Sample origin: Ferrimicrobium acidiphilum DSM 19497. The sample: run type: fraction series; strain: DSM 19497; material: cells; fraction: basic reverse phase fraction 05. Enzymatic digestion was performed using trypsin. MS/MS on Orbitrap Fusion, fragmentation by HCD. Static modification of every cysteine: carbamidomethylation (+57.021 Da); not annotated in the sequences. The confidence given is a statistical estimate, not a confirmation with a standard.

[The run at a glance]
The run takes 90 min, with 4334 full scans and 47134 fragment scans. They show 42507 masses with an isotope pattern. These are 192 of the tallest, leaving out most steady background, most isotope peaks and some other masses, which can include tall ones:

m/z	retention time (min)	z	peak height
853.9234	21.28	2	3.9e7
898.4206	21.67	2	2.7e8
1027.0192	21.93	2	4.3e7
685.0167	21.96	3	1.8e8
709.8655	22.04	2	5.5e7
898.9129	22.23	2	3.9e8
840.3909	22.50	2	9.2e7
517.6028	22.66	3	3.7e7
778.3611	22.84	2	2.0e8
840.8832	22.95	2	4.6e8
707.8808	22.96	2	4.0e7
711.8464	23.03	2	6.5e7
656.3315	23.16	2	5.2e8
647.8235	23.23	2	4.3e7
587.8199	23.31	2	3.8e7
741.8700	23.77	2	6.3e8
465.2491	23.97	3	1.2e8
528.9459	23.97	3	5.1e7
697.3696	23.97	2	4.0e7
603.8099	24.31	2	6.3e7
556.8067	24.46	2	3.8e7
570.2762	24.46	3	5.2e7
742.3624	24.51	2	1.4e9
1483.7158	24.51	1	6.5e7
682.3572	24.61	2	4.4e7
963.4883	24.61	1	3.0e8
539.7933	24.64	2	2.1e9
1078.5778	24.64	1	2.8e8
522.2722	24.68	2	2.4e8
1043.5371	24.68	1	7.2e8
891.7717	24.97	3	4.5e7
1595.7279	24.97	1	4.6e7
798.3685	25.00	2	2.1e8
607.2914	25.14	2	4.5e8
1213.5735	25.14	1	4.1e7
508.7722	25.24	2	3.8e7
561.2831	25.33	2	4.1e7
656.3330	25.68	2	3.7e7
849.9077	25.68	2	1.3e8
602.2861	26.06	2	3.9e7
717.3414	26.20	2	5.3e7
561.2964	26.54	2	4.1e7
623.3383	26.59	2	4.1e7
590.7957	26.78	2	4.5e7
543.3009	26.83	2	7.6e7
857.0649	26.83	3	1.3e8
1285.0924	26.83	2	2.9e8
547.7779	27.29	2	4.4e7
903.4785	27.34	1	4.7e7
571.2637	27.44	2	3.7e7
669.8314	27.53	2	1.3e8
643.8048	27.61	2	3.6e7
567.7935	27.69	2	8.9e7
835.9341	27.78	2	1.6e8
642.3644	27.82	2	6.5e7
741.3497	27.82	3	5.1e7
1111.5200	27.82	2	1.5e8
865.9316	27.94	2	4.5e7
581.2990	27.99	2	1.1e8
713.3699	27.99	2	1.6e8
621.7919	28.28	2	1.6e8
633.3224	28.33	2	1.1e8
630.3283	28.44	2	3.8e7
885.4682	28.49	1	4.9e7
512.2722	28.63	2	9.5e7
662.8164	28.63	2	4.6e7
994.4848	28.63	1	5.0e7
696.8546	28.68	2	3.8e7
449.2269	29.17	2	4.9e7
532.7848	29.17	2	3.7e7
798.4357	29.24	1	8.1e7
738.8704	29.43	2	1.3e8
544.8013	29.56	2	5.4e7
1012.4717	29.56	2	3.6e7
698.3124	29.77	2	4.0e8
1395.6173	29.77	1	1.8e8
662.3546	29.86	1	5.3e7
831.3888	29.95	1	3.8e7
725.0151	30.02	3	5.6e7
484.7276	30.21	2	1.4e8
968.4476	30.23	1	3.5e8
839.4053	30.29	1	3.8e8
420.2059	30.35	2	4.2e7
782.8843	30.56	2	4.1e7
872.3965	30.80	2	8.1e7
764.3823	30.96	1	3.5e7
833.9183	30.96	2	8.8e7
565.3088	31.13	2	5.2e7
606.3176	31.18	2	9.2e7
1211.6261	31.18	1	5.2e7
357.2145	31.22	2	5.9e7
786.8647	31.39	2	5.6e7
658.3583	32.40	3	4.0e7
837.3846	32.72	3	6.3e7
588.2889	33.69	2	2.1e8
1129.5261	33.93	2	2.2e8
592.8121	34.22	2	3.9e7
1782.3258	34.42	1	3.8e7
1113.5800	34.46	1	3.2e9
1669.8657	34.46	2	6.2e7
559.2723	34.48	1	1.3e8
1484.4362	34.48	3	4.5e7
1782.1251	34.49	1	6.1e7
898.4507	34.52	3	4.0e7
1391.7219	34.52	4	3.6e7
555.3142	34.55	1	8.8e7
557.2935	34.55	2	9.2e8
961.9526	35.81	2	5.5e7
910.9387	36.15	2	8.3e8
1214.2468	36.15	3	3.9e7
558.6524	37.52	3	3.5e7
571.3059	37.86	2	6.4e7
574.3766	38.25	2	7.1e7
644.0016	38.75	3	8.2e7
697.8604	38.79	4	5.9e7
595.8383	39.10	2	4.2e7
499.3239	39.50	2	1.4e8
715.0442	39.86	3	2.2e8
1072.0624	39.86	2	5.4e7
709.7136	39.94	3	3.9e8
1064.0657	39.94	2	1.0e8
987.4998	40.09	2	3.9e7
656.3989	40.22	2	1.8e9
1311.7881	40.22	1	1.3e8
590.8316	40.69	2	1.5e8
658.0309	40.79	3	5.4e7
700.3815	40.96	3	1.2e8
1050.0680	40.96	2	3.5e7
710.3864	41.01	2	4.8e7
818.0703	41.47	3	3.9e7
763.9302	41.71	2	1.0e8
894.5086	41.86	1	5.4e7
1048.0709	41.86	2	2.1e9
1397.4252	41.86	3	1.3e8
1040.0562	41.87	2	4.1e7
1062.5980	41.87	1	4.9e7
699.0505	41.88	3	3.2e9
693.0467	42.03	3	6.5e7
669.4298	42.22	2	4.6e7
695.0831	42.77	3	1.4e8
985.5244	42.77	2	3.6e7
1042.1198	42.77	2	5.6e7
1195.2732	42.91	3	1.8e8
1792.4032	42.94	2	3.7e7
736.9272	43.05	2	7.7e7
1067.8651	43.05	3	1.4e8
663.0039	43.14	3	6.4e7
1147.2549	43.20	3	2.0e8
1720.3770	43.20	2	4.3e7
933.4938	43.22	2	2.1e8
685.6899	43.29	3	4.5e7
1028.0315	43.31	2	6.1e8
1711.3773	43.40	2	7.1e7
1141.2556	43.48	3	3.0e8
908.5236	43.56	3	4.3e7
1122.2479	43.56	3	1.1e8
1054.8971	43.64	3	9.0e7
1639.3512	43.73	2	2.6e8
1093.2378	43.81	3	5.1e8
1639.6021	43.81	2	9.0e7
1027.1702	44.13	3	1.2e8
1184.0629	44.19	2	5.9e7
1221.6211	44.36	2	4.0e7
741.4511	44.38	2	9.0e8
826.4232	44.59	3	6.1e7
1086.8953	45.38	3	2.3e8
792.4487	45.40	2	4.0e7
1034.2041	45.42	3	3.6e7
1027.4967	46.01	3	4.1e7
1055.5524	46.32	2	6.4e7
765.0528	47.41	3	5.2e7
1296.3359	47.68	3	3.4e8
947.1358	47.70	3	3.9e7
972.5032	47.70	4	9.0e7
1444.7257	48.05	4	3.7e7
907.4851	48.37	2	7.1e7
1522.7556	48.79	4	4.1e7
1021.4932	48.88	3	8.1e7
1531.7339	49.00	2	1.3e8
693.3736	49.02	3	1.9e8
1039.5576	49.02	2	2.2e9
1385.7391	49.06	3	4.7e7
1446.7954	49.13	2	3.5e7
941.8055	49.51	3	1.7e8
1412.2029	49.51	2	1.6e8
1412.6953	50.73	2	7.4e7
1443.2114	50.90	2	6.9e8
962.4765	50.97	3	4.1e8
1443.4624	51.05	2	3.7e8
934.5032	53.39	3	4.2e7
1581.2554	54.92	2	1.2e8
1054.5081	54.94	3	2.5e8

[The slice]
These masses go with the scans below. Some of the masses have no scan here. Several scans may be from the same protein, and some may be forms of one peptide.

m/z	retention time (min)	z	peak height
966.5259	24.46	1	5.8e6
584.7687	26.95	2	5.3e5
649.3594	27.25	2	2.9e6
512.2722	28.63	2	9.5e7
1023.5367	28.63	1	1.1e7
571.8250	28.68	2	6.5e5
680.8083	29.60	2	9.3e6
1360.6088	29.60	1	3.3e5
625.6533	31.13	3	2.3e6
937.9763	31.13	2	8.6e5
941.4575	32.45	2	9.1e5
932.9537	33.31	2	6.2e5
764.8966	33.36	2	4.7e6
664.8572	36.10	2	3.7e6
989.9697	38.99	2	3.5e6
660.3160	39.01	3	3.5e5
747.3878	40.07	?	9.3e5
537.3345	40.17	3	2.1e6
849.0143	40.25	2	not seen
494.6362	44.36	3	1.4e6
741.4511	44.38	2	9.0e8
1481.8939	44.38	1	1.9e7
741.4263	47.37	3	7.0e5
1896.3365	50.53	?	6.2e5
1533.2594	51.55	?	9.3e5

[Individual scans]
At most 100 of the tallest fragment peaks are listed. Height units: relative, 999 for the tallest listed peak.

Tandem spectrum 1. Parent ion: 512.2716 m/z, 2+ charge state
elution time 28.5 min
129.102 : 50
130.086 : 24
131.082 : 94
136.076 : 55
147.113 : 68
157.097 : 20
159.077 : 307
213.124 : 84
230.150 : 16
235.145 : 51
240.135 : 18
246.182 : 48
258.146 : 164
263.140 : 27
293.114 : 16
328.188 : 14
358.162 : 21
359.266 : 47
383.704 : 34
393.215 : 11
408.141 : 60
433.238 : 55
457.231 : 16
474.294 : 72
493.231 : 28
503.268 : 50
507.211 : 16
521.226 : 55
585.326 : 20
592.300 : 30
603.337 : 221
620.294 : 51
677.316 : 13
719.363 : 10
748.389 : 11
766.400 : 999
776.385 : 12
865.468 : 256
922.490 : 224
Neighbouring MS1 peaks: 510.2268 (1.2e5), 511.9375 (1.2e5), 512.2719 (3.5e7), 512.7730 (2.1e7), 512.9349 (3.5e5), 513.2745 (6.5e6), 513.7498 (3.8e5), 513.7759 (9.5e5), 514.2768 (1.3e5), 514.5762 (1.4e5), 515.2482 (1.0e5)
Peak identities:
y1 +K	147.113
y2 +V	246.182
y3 +L	359.266
y4 +D	474.294
y5 +E	603.337
y6 +Y	766.400
y6 2+	383.704
y7 +V	865.468
y7 2+	433.238
y8 +G	922.490
b2 +TG	159.077
b3 +V	258.146
y1-H2O	129.102
y1-NH3	130.086
y5-H2O	585.326
y6-H2O	748.389
b3-H2O	240.135
a2	131.082
a3	230.150
p-H2O 2+	503.268
internal GV	157.097
internal VY-CO	235.145
internal VY	263.140
internal YE	293.114
internal DLV	328.188
internal EDL	358.162
internal YED	408.141
internal EDLV	457.231
internal VYED	507.211
internal YEDL	521.226
Y immonium	136.076
Peptide call: TGVYEDLVK - secure
Protein: Chaperonin GroEL (groEL2, A0A0D8FX83)

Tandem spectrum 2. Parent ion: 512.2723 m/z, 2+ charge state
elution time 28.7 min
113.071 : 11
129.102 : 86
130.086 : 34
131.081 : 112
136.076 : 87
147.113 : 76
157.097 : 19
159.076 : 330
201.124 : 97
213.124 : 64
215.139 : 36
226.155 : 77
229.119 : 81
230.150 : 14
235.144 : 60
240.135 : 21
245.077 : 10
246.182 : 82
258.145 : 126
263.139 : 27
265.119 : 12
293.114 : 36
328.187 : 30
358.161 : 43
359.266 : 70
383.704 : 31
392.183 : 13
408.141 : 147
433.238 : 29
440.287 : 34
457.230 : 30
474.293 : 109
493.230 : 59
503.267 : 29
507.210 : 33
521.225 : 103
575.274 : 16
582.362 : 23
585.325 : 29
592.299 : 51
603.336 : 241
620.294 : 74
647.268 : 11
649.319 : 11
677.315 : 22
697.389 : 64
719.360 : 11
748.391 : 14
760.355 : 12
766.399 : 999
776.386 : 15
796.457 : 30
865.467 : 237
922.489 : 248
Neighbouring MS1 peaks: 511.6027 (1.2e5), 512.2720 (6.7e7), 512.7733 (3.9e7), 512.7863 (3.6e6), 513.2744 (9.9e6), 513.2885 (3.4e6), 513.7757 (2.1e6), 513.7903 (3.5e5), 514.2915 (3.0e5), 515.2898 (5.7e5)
The same precursor as scan 1 and at about the same time. The peaks in common include scan 1's y3, y4, y5, y6, y6 2+, y7, y7 2+ and y8.
Peak identities:
y1 +K	147.113
y2 +V	246.182
y3 +L	359.266
y4 +D	474.293
y5 +E	603.336
y6 +Y	766.399
y6 2+	383.704
y7 +V	865.467
y7 2+	433.238
y8 +G	922.489
b2 +TG	159.076
b3 +V	258.145
y1-H2O	129.102
y1-NH3	130.086
y5-H2O	585.325
y6-H2O	748.391
b3-H2O	240.135
b6-H2O	647.268
b7-H2O	760.355
a2	131.081
a3	230.150
p-H2O 2+	503.267
internal GV	157.097
internal DL-CO	201.124
internal DL	229.119
internal VY-CO	235.144
internal ED	245.077
internal VY	263.139
internal YE-CO	265.119
internal YE	293.114
internal DLV	328.187
internal EDL	358.161
internal VYE	392.183
internal YED	408.141
internal EDLV	457.230
internal VYED	507.210
internal YEDL	521.225
Y immonium	136.076
Peptide call: TGVYEDLVK - secure
Protein: Chaperonin GroEL (groEL2, A0A0D8FX83)

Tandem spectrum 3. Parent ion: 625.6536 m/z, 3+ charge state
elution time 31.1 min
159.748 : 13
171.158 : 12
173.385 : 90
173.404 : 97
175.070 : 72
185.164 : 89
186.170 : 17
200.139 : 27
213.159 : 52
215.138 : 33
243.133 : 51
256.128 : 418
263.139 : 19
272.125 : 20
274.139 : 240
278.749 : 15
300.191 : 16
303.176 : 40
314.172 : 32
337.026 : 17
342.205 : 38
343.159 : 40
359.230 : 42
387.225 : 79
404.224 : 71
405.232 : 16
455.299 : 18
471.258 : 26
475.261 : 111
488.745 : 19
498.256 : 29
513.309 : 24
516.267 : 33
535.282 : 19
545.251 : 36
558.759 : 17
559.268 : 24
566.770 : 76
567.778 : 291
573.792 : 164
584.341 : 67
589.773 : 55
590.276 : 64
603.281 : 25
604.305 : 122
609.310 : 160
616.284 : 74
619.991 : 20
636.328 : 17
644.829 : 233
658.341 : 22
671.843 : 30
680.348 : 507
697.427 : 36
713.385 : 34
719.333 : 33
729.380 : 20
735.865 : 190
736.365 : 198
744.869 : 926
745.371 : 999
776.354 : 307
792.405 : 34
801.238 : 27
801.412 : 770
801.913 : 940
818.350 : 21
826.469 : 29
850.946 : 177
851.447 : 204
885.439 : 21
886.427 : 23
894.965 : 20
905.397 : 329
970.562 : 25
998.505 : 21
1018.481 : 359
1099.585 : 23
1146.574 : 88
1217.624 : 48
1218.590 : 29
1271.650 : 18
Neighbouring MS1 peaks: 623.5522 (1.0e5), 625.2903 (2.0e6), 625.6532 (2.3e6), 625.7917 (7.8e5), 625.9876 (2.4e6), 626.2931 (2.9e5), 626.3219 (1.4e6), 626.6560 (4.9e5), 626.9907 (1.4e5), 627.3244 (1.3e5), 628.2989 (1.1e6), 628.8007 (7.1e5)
Peak identities:
y3 +GAR	303.176
y4 +T	404.224
y5 +A	475.261
y6 +E	604.305
y7 +D	719.333
y8 +G	776.354
y9 +E	905.397
y10 +L	1018.481
y11 +K	1146.574
y11 2+	573.792
y12 +A	1217.624
y12 2+	609.310
y13 2+ +A	644.829
y14 2+ +A	680.348
y15 2+ +E	744.869
y16 2+ +I	801.412
y17 2+ +V	850.946
b2 +SS	175.070
b3 +V	274.139
b4 +I	387.225
b5 +E	516.267
b7 +AA	658.341
b8 +A	729.380
b10 +KL	970.562
b13 +EGD	1271.650
b13 2+	636.328
b15 2+ +EA	736.365
y15-H2O 2+	735.865
y16-H2O 2+	792.405
b3-H2O	256.128
b5-H2O	498.256
a4	359.230
internal VI-CO	185.164
internal AK	200.139
internal VI	213.159
internal IE-CO	215.138
internal IE	243.133
internal EAA	272.125
internal SVI	300.191
internal IEA	314.172
internal VIE	342.205
internal EAAA	343.159
y15 2+ isotope	745.371
y16 2+ isotope	801.913
y17 2+ isotope	851.447
Peptide call: SSVIEAAAKLEGDEATGAR - secure
Protein: Chaperonin GroEL (groEL2, A0A0D8FX83)

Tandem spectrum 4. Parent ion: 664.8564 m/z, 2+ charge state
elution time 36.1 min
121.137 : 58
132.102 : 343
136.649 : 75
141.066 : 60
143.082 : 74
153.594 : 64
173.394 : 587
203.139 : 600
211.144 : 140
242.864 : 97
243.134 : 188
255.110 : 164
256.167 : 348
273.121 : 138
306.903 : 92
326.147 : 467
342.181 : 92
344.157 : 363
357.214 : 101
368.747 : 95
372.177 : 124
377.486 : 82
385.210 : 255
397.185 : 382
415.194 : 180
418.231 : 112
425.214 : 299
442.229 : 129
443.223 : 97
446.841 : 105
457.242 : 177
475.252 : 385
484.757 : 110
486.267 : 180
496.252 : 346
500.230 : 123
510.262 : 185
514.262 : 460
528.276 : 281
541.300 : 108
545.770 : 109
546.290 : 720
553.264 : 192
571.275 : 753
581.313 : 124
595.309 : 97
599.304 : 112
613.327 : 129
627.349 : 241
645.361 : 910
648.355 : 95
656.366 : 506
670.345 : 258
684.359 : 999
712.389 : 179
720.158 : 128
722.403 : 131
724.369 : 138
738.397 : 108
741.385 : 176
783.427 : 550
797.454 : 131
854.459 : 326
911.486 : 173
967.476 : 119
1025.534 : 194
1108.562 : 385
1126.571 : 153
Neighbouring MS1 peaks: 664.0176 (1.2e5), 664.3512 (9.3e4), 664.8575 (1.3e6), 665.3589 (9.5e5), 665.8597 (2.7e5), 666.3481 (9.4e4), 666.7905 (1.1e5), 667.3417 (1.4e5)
Peak identities:
y1 +L	132.102
y2 +A	203.139
y5 +GGT	418.231
y6 +G	475.252
y7 +A	546.290
y8 +V	645.361
b2 +AA	143.082
b3 +I	256.167
b4 +E	385.210
b6 +EG	571.275
b7 +I	684.359
b8 +V	783.427
b9 +A	854.459
b10 +G	911.486
b12 +GG	1025.534
b13 +T	1126.571
y6-H2O	457.242
y7-H2O	528.276
y8-H2O	627.349
y10-H2O	797.454
b6-H2O	553.264
b13-H2O	1108.562
a4	357.214
a7	656.366
internal IE	243.134
internal GGGT	273.121
internal IEE	372.177
Peptide call: AAIEEGIVAGGGTAL - secure
Protein: Chaperonin GroEL (groEL2, A0A0D8FX83)

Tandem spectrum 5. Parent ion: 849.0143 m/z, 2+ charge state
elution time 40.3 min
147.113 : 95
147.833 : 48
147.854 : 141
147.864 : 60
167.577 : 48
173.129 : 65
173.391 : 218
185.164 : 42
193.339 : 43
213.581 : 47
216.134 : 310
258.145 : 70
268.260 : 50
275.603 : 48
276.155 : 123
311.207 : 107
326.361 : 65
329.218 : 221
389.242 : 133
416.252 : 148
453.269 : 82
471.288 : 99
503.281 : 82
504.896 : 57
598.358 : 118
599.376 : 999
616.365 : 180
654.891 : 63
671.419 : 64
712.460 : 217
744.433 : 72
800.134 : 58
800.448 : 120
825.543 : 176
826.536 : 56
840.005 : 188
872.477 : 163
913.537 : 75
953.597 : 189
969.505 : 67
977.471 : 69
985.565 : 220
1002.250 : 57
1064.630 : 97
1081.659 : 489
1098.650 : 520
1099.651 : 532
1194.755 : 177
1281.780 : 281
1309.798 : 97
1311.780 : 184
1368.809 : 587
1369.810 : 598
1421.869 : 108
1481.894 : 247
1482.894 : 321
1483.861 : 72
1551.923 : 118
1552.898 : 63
Peak identities:
y1 +K	147.113
y2 +E	276.155
y3 +L	389.242
y5 +PL	599.376
y6 +L	712.460
y7 +L	825.543
y8 +Q	953.597
y9 +Q	1081.659
y10 +I	1194.755
y11 +S	1281.780
y12 +S	1368.809
y13 +I	1481.894
b2 +SK	216.134
b3 +I	329.218
b4 +S	416.252
b5 +S	503.281
b6 +I	616.365
b8 +QQ	872.477
b9 +L	985.565
b10 +L	1098.650
b11 2+ +P	598.358
b12 2+ +L	654.891
b13 +L	1421.869
y2-H2O	258.145
y9-NH3	1064.630
b3-H2O	311.207
p-H2O 2+	840.005
internal PLLE	453.269
b10 isotope	1099.651
y12 isotope	1369.810
y13 isotope	1482.894
Peptide call: SKISSIQQLLPLLEK - secure
Protein: Chaperonin GroEL (groEL2, A0A0D8FX83)

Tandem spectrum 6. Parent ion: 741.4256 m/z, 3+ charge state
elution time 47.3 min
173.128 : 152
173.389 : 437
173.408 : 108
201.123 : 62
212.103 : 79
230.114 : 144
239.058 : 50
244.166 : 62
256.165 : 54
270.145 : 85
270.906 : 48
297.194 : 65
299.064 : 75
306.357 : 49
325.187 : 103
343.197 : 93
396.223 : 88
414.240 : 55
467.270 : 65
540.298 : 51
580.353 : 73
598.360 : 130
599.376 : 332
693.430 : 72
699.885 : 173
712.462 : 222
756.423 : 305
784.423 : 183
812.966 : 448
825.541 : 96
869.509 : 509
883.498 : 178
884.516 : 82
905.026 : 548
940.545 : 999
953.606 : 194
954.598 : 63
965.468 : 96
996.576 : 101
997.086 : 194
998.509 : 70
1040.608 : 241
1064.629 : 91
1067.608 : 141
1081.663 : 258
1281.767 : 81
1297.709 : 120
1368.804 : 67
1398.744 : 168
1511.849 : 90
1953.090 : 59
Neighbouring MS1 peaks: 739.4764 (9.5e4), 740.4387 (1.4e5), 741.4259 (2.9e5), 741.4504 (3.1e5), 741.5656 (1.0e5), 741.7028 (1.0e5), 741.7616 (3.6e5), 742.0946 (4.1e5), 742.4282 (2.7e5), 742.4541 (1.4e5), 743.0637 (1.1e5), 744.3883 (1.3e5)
Peak identities:
y2 +PK	244.166
y7	784.423
y8 +V	883.498
y9 +L	996.576
y10 +A	1067.608
y12 +TE	1297.709
y13 +T	1398.744
y13 2+	699.885
y14 +L	1511.849
y14 2+	756.423
y15 2+ +L	812.966
y16 2+ +L	869.509
y17 2+ +A	905.026
y18 2+ +A	940.545
y19 2+ +I	997.086
y20 2+ +S	1040.608
b3 +AAS	230.114
b4 +I	343.197
b5 +A	414.240
b7 +AL	598.360
b3-H2O	212.103
b4-H2O	325.187
b5-H2O	396.223
b6-H2O	467.270
b7-H2O	580.353
b8-H2O	693.430
internal SI-CO	173.128
internal SI	201.123
internal IAA	256.165
Peptide call: AASIAALLLTTEALVADKPEPK - secure
Protein: Chaperonin GroEL (groEL2, A0A0D8FX83)

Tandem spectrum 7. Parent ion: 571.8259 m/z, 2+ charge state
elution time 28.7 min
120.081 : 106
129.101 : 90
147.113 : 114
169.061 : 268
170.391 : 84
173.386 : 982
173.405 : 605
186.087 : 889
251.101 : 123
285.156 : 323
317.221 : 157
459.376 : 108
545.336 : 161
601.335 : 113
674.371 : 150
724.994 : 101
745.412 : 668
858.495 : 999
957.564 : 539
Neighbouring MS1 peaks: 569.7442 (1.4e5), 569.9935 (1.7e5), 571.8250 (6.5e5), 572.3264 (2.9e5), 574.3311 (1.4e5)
Peak identities:
y1 +K	147.113
y3 +GL	317.221
y5 +EV	545.336
y6 +E	674.371
y7 +A	745.412
y8 +I	858.495
y9 +V	957.564
b2 +GQ	186.087
b3 +V	285.156
y1-H2O	129.101
b2-NH3	169.061
Peptide call: GQVIAEEVGLK - secure
Protein: Chaperonin GroEL (groEL2, A0A0D8FX83)

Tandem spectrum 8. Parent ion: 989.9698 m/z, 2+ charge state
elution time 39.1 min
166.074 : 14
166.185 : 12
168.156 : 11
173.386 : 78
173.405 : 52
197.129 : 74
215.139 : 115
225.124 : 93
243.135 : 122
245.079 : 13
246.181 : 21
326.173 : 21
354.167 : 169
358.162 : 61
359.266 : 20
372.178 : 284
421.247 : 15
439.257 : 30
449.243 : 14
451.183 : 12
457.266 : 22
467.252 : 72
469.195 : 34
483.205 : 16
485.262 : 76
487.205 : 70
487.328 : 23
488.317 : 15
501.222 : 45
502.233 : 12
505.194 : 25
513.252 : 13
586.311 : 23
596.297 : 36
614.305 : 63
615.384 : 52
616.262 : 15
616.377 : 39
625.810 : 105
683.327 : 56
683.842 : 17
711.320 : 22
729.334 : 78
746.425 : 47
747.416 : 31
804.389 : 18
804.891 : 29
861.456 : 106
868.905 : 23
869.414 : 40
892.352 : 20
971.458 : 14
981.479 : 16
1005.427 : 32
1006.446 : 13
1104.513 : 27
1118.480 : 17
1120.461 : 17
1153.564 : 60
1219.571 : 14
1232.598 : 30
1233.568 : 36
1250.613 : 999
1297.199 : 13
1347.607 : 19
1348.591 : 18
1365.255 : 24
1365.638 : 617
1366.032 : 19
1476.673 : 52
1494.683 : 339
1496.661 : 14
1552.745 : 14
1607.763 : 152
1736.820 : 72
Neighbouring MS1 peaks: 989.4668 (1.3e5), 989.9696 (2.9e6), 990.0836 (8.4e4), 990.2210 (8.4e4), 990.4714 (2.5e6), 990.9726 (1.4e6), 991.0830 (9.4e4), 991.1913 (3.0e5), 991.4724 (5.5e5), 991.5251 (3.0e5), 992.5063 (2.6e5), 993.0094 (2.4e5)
Peak identities:
y2 +VK	246.181
y3 +L	359.266
y4 +Q	487.328
y6 +GA	615.384
y7 +M	746.425
y8 +N[+0.9840]	861.456
y10 +YE	1153.564
y11 +P	1250.613
y11 2+	625.810
y12 +D	1365.638
y12 2+	683.327
y13 +E	1494.683
y14 +L	1607.763
y14 2+	804.389
y15 +E	1736.820
y15 2+	868.905
b2 +EI	243.135
b3 +E	372.178
b4 +L	485.262
b5 +E	614.305
b6 +D	729.334
b9 +PYE	1118.480
y11-H2O	1232.598
y13-H2O	1476.673
b2-H2O	225.124
b3-H2O	354.167
b4-H2O	467.252
b5-H2O	596.297
b6-H2O	711.320
a2	215.139
a4	457.266
a5	586.311
internal ED	245.079
internal LED	358.162
internal ELED	487.205
internal EDPY	505.194
y14 2+ isotope	804.891
y15 2+ isotope	869.414
Peptide call: EIELEDPYEN[+0.9840]MGAQLVK - secure
Protein: Chaperonin GroEL (groEL2, A0A0D8FX83)

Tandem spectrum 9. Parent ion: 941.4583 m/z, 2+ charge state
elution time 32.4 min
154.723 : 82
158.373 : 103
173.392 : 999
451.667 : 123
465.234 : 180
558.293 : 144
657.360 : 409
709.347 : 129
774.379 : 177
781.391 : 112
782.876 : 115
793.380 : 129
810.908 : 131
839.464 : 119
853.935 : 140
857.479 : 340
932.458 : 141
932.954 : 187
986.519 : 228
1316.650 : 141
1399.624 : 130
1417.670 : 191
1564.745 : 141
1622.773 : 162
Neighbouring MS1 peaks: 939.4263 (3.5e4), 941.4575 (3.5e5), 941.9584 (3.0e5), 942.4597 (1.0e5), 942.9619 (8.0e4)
Peak identities:
y4	465.234
b6	558.293
b7 +V	657.360
b9 +TV	857.479
b10 +E	986.519
b13 +ESN	1316.650
b14 +T	1417.670
b14 2+	709.347
b15 +F	1564.745
b15 2+	782.876
b9-H2O	839.464
b15-NH3 2+	774.379
p-H2O 2+	932.458
p-NH3 2+	932.954
Peptide call: VGKDGTVTVEESNTFGLE - probable
Protein: Chaperonin GroEL (groEL2, A0A0D8FX83)

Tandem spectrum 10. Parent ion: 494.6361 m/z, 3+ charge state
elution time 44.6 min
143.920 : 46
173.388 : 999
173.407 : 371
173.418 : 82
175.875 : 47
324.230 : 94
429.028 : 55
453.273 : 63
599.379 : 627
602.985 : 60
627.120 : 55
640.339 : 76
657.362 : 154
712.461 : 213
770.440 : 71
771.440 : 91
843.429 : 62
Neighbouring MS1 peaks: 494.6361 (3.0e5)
Against scan 5, the neutral mass is about 215.13 Da lighter. The peaks in common include that scan's y5 and y6. Moved by the same mass: scan 5's b8 to 657.362 (b6 here), b9 to 770.440 (b7 here).
Peak identities:
y5	599.379
y6 +L	712.461
b6	657.362
b7 +L	770.440
b6-NH3	640.339
internal LLP	324.230
internal PLLE	453.273
Peptide call: ISSIQQLLPLLEK - probable
Protein: Chaperonin GroEL (groEL2, A0A0D8FX83)

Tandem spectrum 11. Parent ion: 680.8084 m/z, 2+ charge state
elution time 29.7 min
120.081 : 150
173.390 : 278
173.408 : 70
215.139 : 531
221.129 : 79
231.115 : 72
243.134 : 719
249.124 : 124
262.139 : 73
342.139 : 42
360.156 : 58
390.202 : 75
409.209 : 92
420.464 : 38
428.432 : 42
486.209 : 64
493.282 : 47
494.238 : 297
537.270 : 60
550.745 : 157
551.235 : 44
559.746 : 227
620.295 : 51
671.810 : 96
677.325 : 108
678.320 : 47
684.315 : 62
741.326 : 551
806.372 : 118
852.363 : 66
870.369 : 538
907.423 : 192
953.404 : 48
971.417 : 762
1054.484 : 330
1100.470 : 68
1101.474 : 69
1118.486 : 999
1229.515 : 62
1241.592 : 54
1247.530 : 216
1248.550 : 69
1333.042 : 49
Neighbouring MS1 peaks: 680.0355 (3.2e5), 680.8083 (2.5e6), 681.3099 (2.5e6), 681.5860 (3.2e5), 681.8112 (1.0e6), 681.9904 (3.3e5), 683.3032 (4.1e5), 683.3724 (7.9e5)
Peak identities:
y2 +DK	262.139
y3 +F	409.209
y4 +Q	537.270
y6 +GM[+15.9949]	741.326
y7 +E	870.369
y8 +T	971.417
y8 2+	486.209
y9 +F	1118.486
y9 2+	559.746
y10 +E	1247.530
b2 +LE	243.134
b3 +F	390.202
b5 +TE	620.295
y6-CH4SO	677.325
y7-CH4SO	806.372
y7-H2O	852.363
y8-CH4SO	907.423
y8-H2O	953.404
y9-CH4SO	1054.484
y9-H2O	1100.470
y9-H2O 2+	550.745
y9-NH3 2+	551.235
y10-H2O	1229.515
a2	215.139
p-H2O 2+	671.810
internal FT-CO	221.129
internal FT-H2O	231.115
internal FT	249.124
F immonium	120.081
y9-H2O isotope	1101.474
Peptide call: LEFTEGM[+15.9949]QFDK - secure
Protein: Chaperonin GroEL (groEL2, A0A0D8FX83)

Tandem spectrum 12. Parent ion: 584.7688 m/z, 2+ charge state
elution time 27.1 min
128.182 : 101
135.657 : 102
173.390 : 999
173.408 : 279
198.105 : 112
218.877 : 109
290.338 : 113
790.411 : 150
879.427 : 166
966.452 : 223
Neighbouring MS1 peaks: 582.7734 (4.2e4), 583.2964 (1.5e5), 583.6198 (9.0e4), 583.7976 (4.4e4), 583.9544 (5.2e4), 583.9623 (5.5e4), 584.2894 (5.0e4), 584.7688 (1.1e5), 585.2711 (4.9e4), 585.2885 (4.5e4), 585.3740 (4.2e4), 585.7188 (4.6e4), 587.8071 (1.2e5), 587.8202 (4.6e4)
Peak identities:
y7	879.427
y8 +S	966.452
Peptide call: AMSPDIESYR - uncertain
Protein: Proline--tRNA ligase (proS, A0A0D8FWE4), if the peptide is right

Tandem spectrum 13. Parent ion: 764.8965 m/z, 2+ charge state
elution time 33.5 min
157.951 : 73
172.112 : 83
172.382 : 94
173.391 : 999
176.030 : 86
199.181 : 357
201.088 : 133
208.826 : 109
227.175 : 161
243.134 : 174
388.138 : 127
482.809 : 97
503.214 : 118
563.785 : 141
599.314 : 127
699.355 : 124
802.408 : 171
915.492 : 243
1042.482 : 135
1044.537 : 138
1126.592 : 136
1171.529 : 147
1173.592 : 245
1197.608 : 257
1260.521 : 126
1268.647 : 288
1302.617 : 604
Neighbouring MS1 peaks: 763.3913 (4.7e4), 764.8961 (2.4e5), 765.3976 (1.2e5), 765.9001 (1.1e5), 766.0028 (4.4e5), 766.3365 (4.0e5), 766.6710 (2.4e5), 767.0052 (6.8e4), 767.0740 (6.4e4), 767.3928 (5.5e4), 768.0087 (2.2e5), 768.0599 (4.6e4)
Peak identities:
y8	802.408
y9 +L	915.492
y10 +E	1044.537
y11 +E	1173.592
y12 +E	1302.617
b2 +II	227.175
b10	1126.592
b10 2+	563.785
b11 +A	1197.608
b11 2+	599.314
b12 +A	1268.647
b13 2+ +E	699.355
y2-H2O	243.134
a2	199.181
internal AE	201.088
internal EEE	388.138
Peptide call: IIEEELDRAGAAEL - secure
Protein: Proline--tRNA ligase (proS, A0A0D8FWE4)

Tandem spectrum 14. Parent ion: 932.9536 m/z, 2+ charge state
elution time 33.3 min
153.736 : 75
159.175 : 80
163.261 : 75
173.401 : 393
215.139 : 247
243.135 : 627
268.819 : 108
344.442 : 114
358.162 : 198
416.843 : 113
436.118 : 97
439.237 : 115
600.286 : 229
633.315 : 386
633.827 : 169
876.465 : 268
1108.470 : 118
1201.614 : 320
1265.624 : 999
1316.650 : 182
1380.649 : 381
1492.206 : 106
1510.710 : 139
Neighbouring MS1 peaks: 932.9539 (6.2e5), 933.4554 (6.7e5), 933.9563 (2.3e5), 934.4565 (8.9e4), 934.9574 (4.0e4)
Peak identities:
y8	876.465
y11 +PYE	1265.624
y11 2+	633.315
y12 +D	1380.649
b2 +IE	243.135
b5 +LED	600.286
y12-CH4SO	1316.650
a2	215.139
internal LED	358.162
Peptide call: IELEDPYENM[+15.9949]GAQLVK - probable
Protein: Chaperonin GroEL (groEL2, A0A0D8FX83)

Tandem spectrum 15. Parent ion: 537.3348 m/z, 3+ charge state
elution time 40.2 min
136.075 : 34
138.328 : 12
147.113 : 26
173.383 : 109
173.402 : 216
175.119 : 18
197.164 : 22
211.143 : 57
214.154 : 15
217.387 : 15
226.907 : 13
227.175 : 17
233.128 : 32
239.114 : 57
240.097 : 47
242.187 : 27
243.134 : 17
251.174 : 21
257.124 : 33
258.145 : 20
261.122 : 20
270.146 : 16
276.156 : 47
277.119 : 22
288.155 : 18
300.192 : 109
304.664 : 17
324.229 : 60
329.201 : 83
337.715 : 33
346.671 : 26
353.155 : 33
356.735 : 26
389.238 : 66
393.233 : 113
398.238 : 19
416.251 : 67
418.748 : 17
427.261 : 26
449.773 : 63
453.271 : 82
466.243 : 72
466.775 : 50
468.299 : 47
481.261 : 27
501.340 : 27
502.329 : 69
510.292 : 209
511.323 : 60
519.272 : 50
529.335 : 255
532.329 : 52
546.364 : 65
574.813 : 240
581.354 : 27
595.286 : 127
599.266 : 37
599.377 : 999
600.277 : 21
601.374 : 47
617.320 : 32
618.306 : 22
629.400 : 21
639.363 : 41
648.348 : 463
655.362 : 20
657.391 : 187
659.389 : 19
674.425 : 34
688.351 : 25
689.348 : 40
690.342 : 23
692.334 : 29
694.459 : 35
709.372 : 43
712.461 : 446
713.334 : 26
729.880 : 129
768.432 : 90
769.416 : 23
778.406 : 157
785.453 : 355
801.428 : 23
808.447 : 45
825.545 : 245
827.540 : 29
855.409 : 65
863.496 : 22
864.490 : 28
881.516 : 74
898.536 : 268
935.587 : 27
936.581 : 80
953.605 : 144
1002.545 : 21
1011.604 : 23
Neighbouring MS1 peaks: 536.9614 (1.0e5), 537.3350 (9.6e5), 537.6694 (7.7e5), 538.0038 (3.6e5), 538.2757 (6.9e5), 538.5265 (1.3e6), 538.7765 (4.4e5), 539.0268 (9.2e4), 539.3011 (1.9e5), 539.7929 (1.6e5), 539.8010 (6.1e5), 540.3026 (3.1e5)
Against scan 5, the neutral mass is about 87.03 Da lighter. The peaks in common include that scan's y1, y2, y3, y5, y6, y7 and y8. Moved by the same mass: that scan's b3 to 242.187 (b2 here), b5 to 416.251 (b4 here), b6 to 529.335 (b5 here), b8 to 785.453 (b7 here), b9 to 898.536 (b8 here).
Peak identities:
y1 +K	147.113
y2 +E	276.156
y3 +L	389.238
y4 +L	502.329
y5 +P	599.377
y5 2+	300.192
y6 +L	712.461
y6 2+	356.735
y7 +L	825.545
y8 +Q	953.605
b2 +KI	242.187
b4 +SS	416.251
b5 +I	529.335
b6 +Q	657.391
b6 2+	329.201
b7 +Q	785.453
b7 2+	393.233
b8 +L	898.536
b8 2+	449.773
y2-H2O	258.145
y8-H2O	935.587
y8-NH3	936.581
y8-H2O 2+	468.299
y9-H2O 2+	532.329
b4-H2O	398.238
b5-H2O	511.323
b7-NH3	768.432
b8-NH3	881.516
a5	501.340
a6	629.400
internal LP	211.143
internal LL	227.175
internal LE	243.134
internal QQ	257.124
internal ISS-H2O	270.146
internal ISS	288.155
internal LLP	324.229
internal PLLE	453.271
Peptide call: KISSIQQLLPLLEK - secure
Protein: Chaperonin GroEL (groEL2, A0A0D8FX83)

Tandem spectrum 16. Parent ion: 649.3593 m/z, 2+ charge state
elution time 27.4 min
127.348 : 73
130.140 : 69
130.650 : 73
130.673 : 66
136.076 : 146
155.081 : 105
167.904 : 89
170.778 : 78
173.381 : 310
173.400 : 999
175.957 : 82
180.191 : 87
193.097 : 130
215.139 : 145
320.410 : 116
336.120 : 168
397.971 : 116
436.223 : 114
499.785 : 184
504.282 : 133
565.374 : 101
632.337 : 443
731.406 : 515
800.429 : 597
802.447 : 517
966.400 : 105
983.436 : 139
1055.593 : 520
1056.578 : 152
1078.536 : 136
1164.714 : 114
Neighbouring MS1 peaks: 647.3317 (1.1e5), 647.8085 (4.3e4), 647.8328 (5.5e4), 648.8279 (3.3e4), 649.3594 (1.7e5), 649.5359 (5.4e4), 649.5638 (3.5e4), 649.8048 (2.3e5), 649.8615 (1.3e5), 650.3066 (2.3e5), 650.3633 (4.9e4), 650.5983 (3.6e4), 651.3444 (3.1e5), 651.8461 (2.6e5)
Peak identities:
y4	504.282
y5 +Q	632.337
y6 +V	731.406
y7 +A	802.447
y9 2+ +PV	499.785
y10 +G	1055.593
a2	215.139
Peptide call: LEGPVAVQTVER - secure
Protein: Chaperonin GroEL (groEL2, A0A0D8FX83)

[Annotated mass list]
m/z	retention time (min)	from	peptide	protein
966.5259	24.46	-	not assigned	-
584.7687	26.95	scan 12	AMSPDIESYR (uncertain)	proS, if the peptide is right
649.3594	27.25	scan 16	LEGPVAVQTVER	groEL2
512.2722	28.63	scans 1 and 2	TGVYEDLVK	groEL2
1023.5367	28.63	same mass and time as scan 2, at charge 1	TGVYEDLVK	groEL2
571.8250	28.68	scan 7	GQVIAEEVGLK	groEL2
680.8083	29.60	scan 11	LEFTEGM[+15.9949]QFDK	groEL2
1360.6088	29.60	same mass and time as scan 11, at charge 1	LEFTEGM[+15.9949]QFDK	groEL2
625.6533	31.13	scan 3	SSVIEAAAKLEGDEATGAR	groEL2
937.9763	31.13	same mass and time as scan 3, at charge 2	SSVIEAAAKLEGDEATGAR	groEL2
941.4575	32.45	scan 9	VGKDGTVTVEESNTFGLE	groEL2
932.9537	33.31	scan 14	IELEDPYENM[+15.9949]GAQLVK	groEL2
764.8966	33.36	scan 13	IIEEELDRAGAAEL	proS
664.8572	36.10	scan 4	AAIEEGIVAGGGTAL	groEL2
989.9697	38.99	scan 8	EIELEDPYEN[+0.9840]MGAQLVK	groEL2
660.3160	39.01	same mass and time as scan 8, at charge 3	EIELEDPYEN[+0.9840]MGAQLVK	groEL2
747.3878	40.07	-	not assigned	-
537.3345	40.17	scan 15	KISSIQQLLPLLEK	groEL2
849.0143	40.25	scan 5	SKISSIQQLLPLLEK	groEL2
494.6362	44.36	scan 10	ISSIQQLLPLLEK	groEL2
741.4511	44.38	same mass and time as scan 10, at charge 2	ISSIQQLLPLLEK	groEL2
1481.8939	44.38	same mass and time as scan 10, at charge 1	ISSIQQLLPLLEK	groEL2
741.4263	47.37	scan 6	AASIAALLLTTEALVADKPEPK	groEL2
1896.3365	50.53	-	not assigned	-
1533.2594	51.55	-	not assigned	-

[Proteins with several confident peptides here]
- Scans 1, 2, 3, 4, 5, 6, 7, 8, 9, 10, 11, 14, 15 and 16: 13 peptides of Chaperonin GroEL (groEL2, A0A0D8FX83). These scans cover residues 58-74, 167-195, 223-237, 296-306, 403-417, 422-440, 459-470, 481-489 and 506-527 of its 550 residues.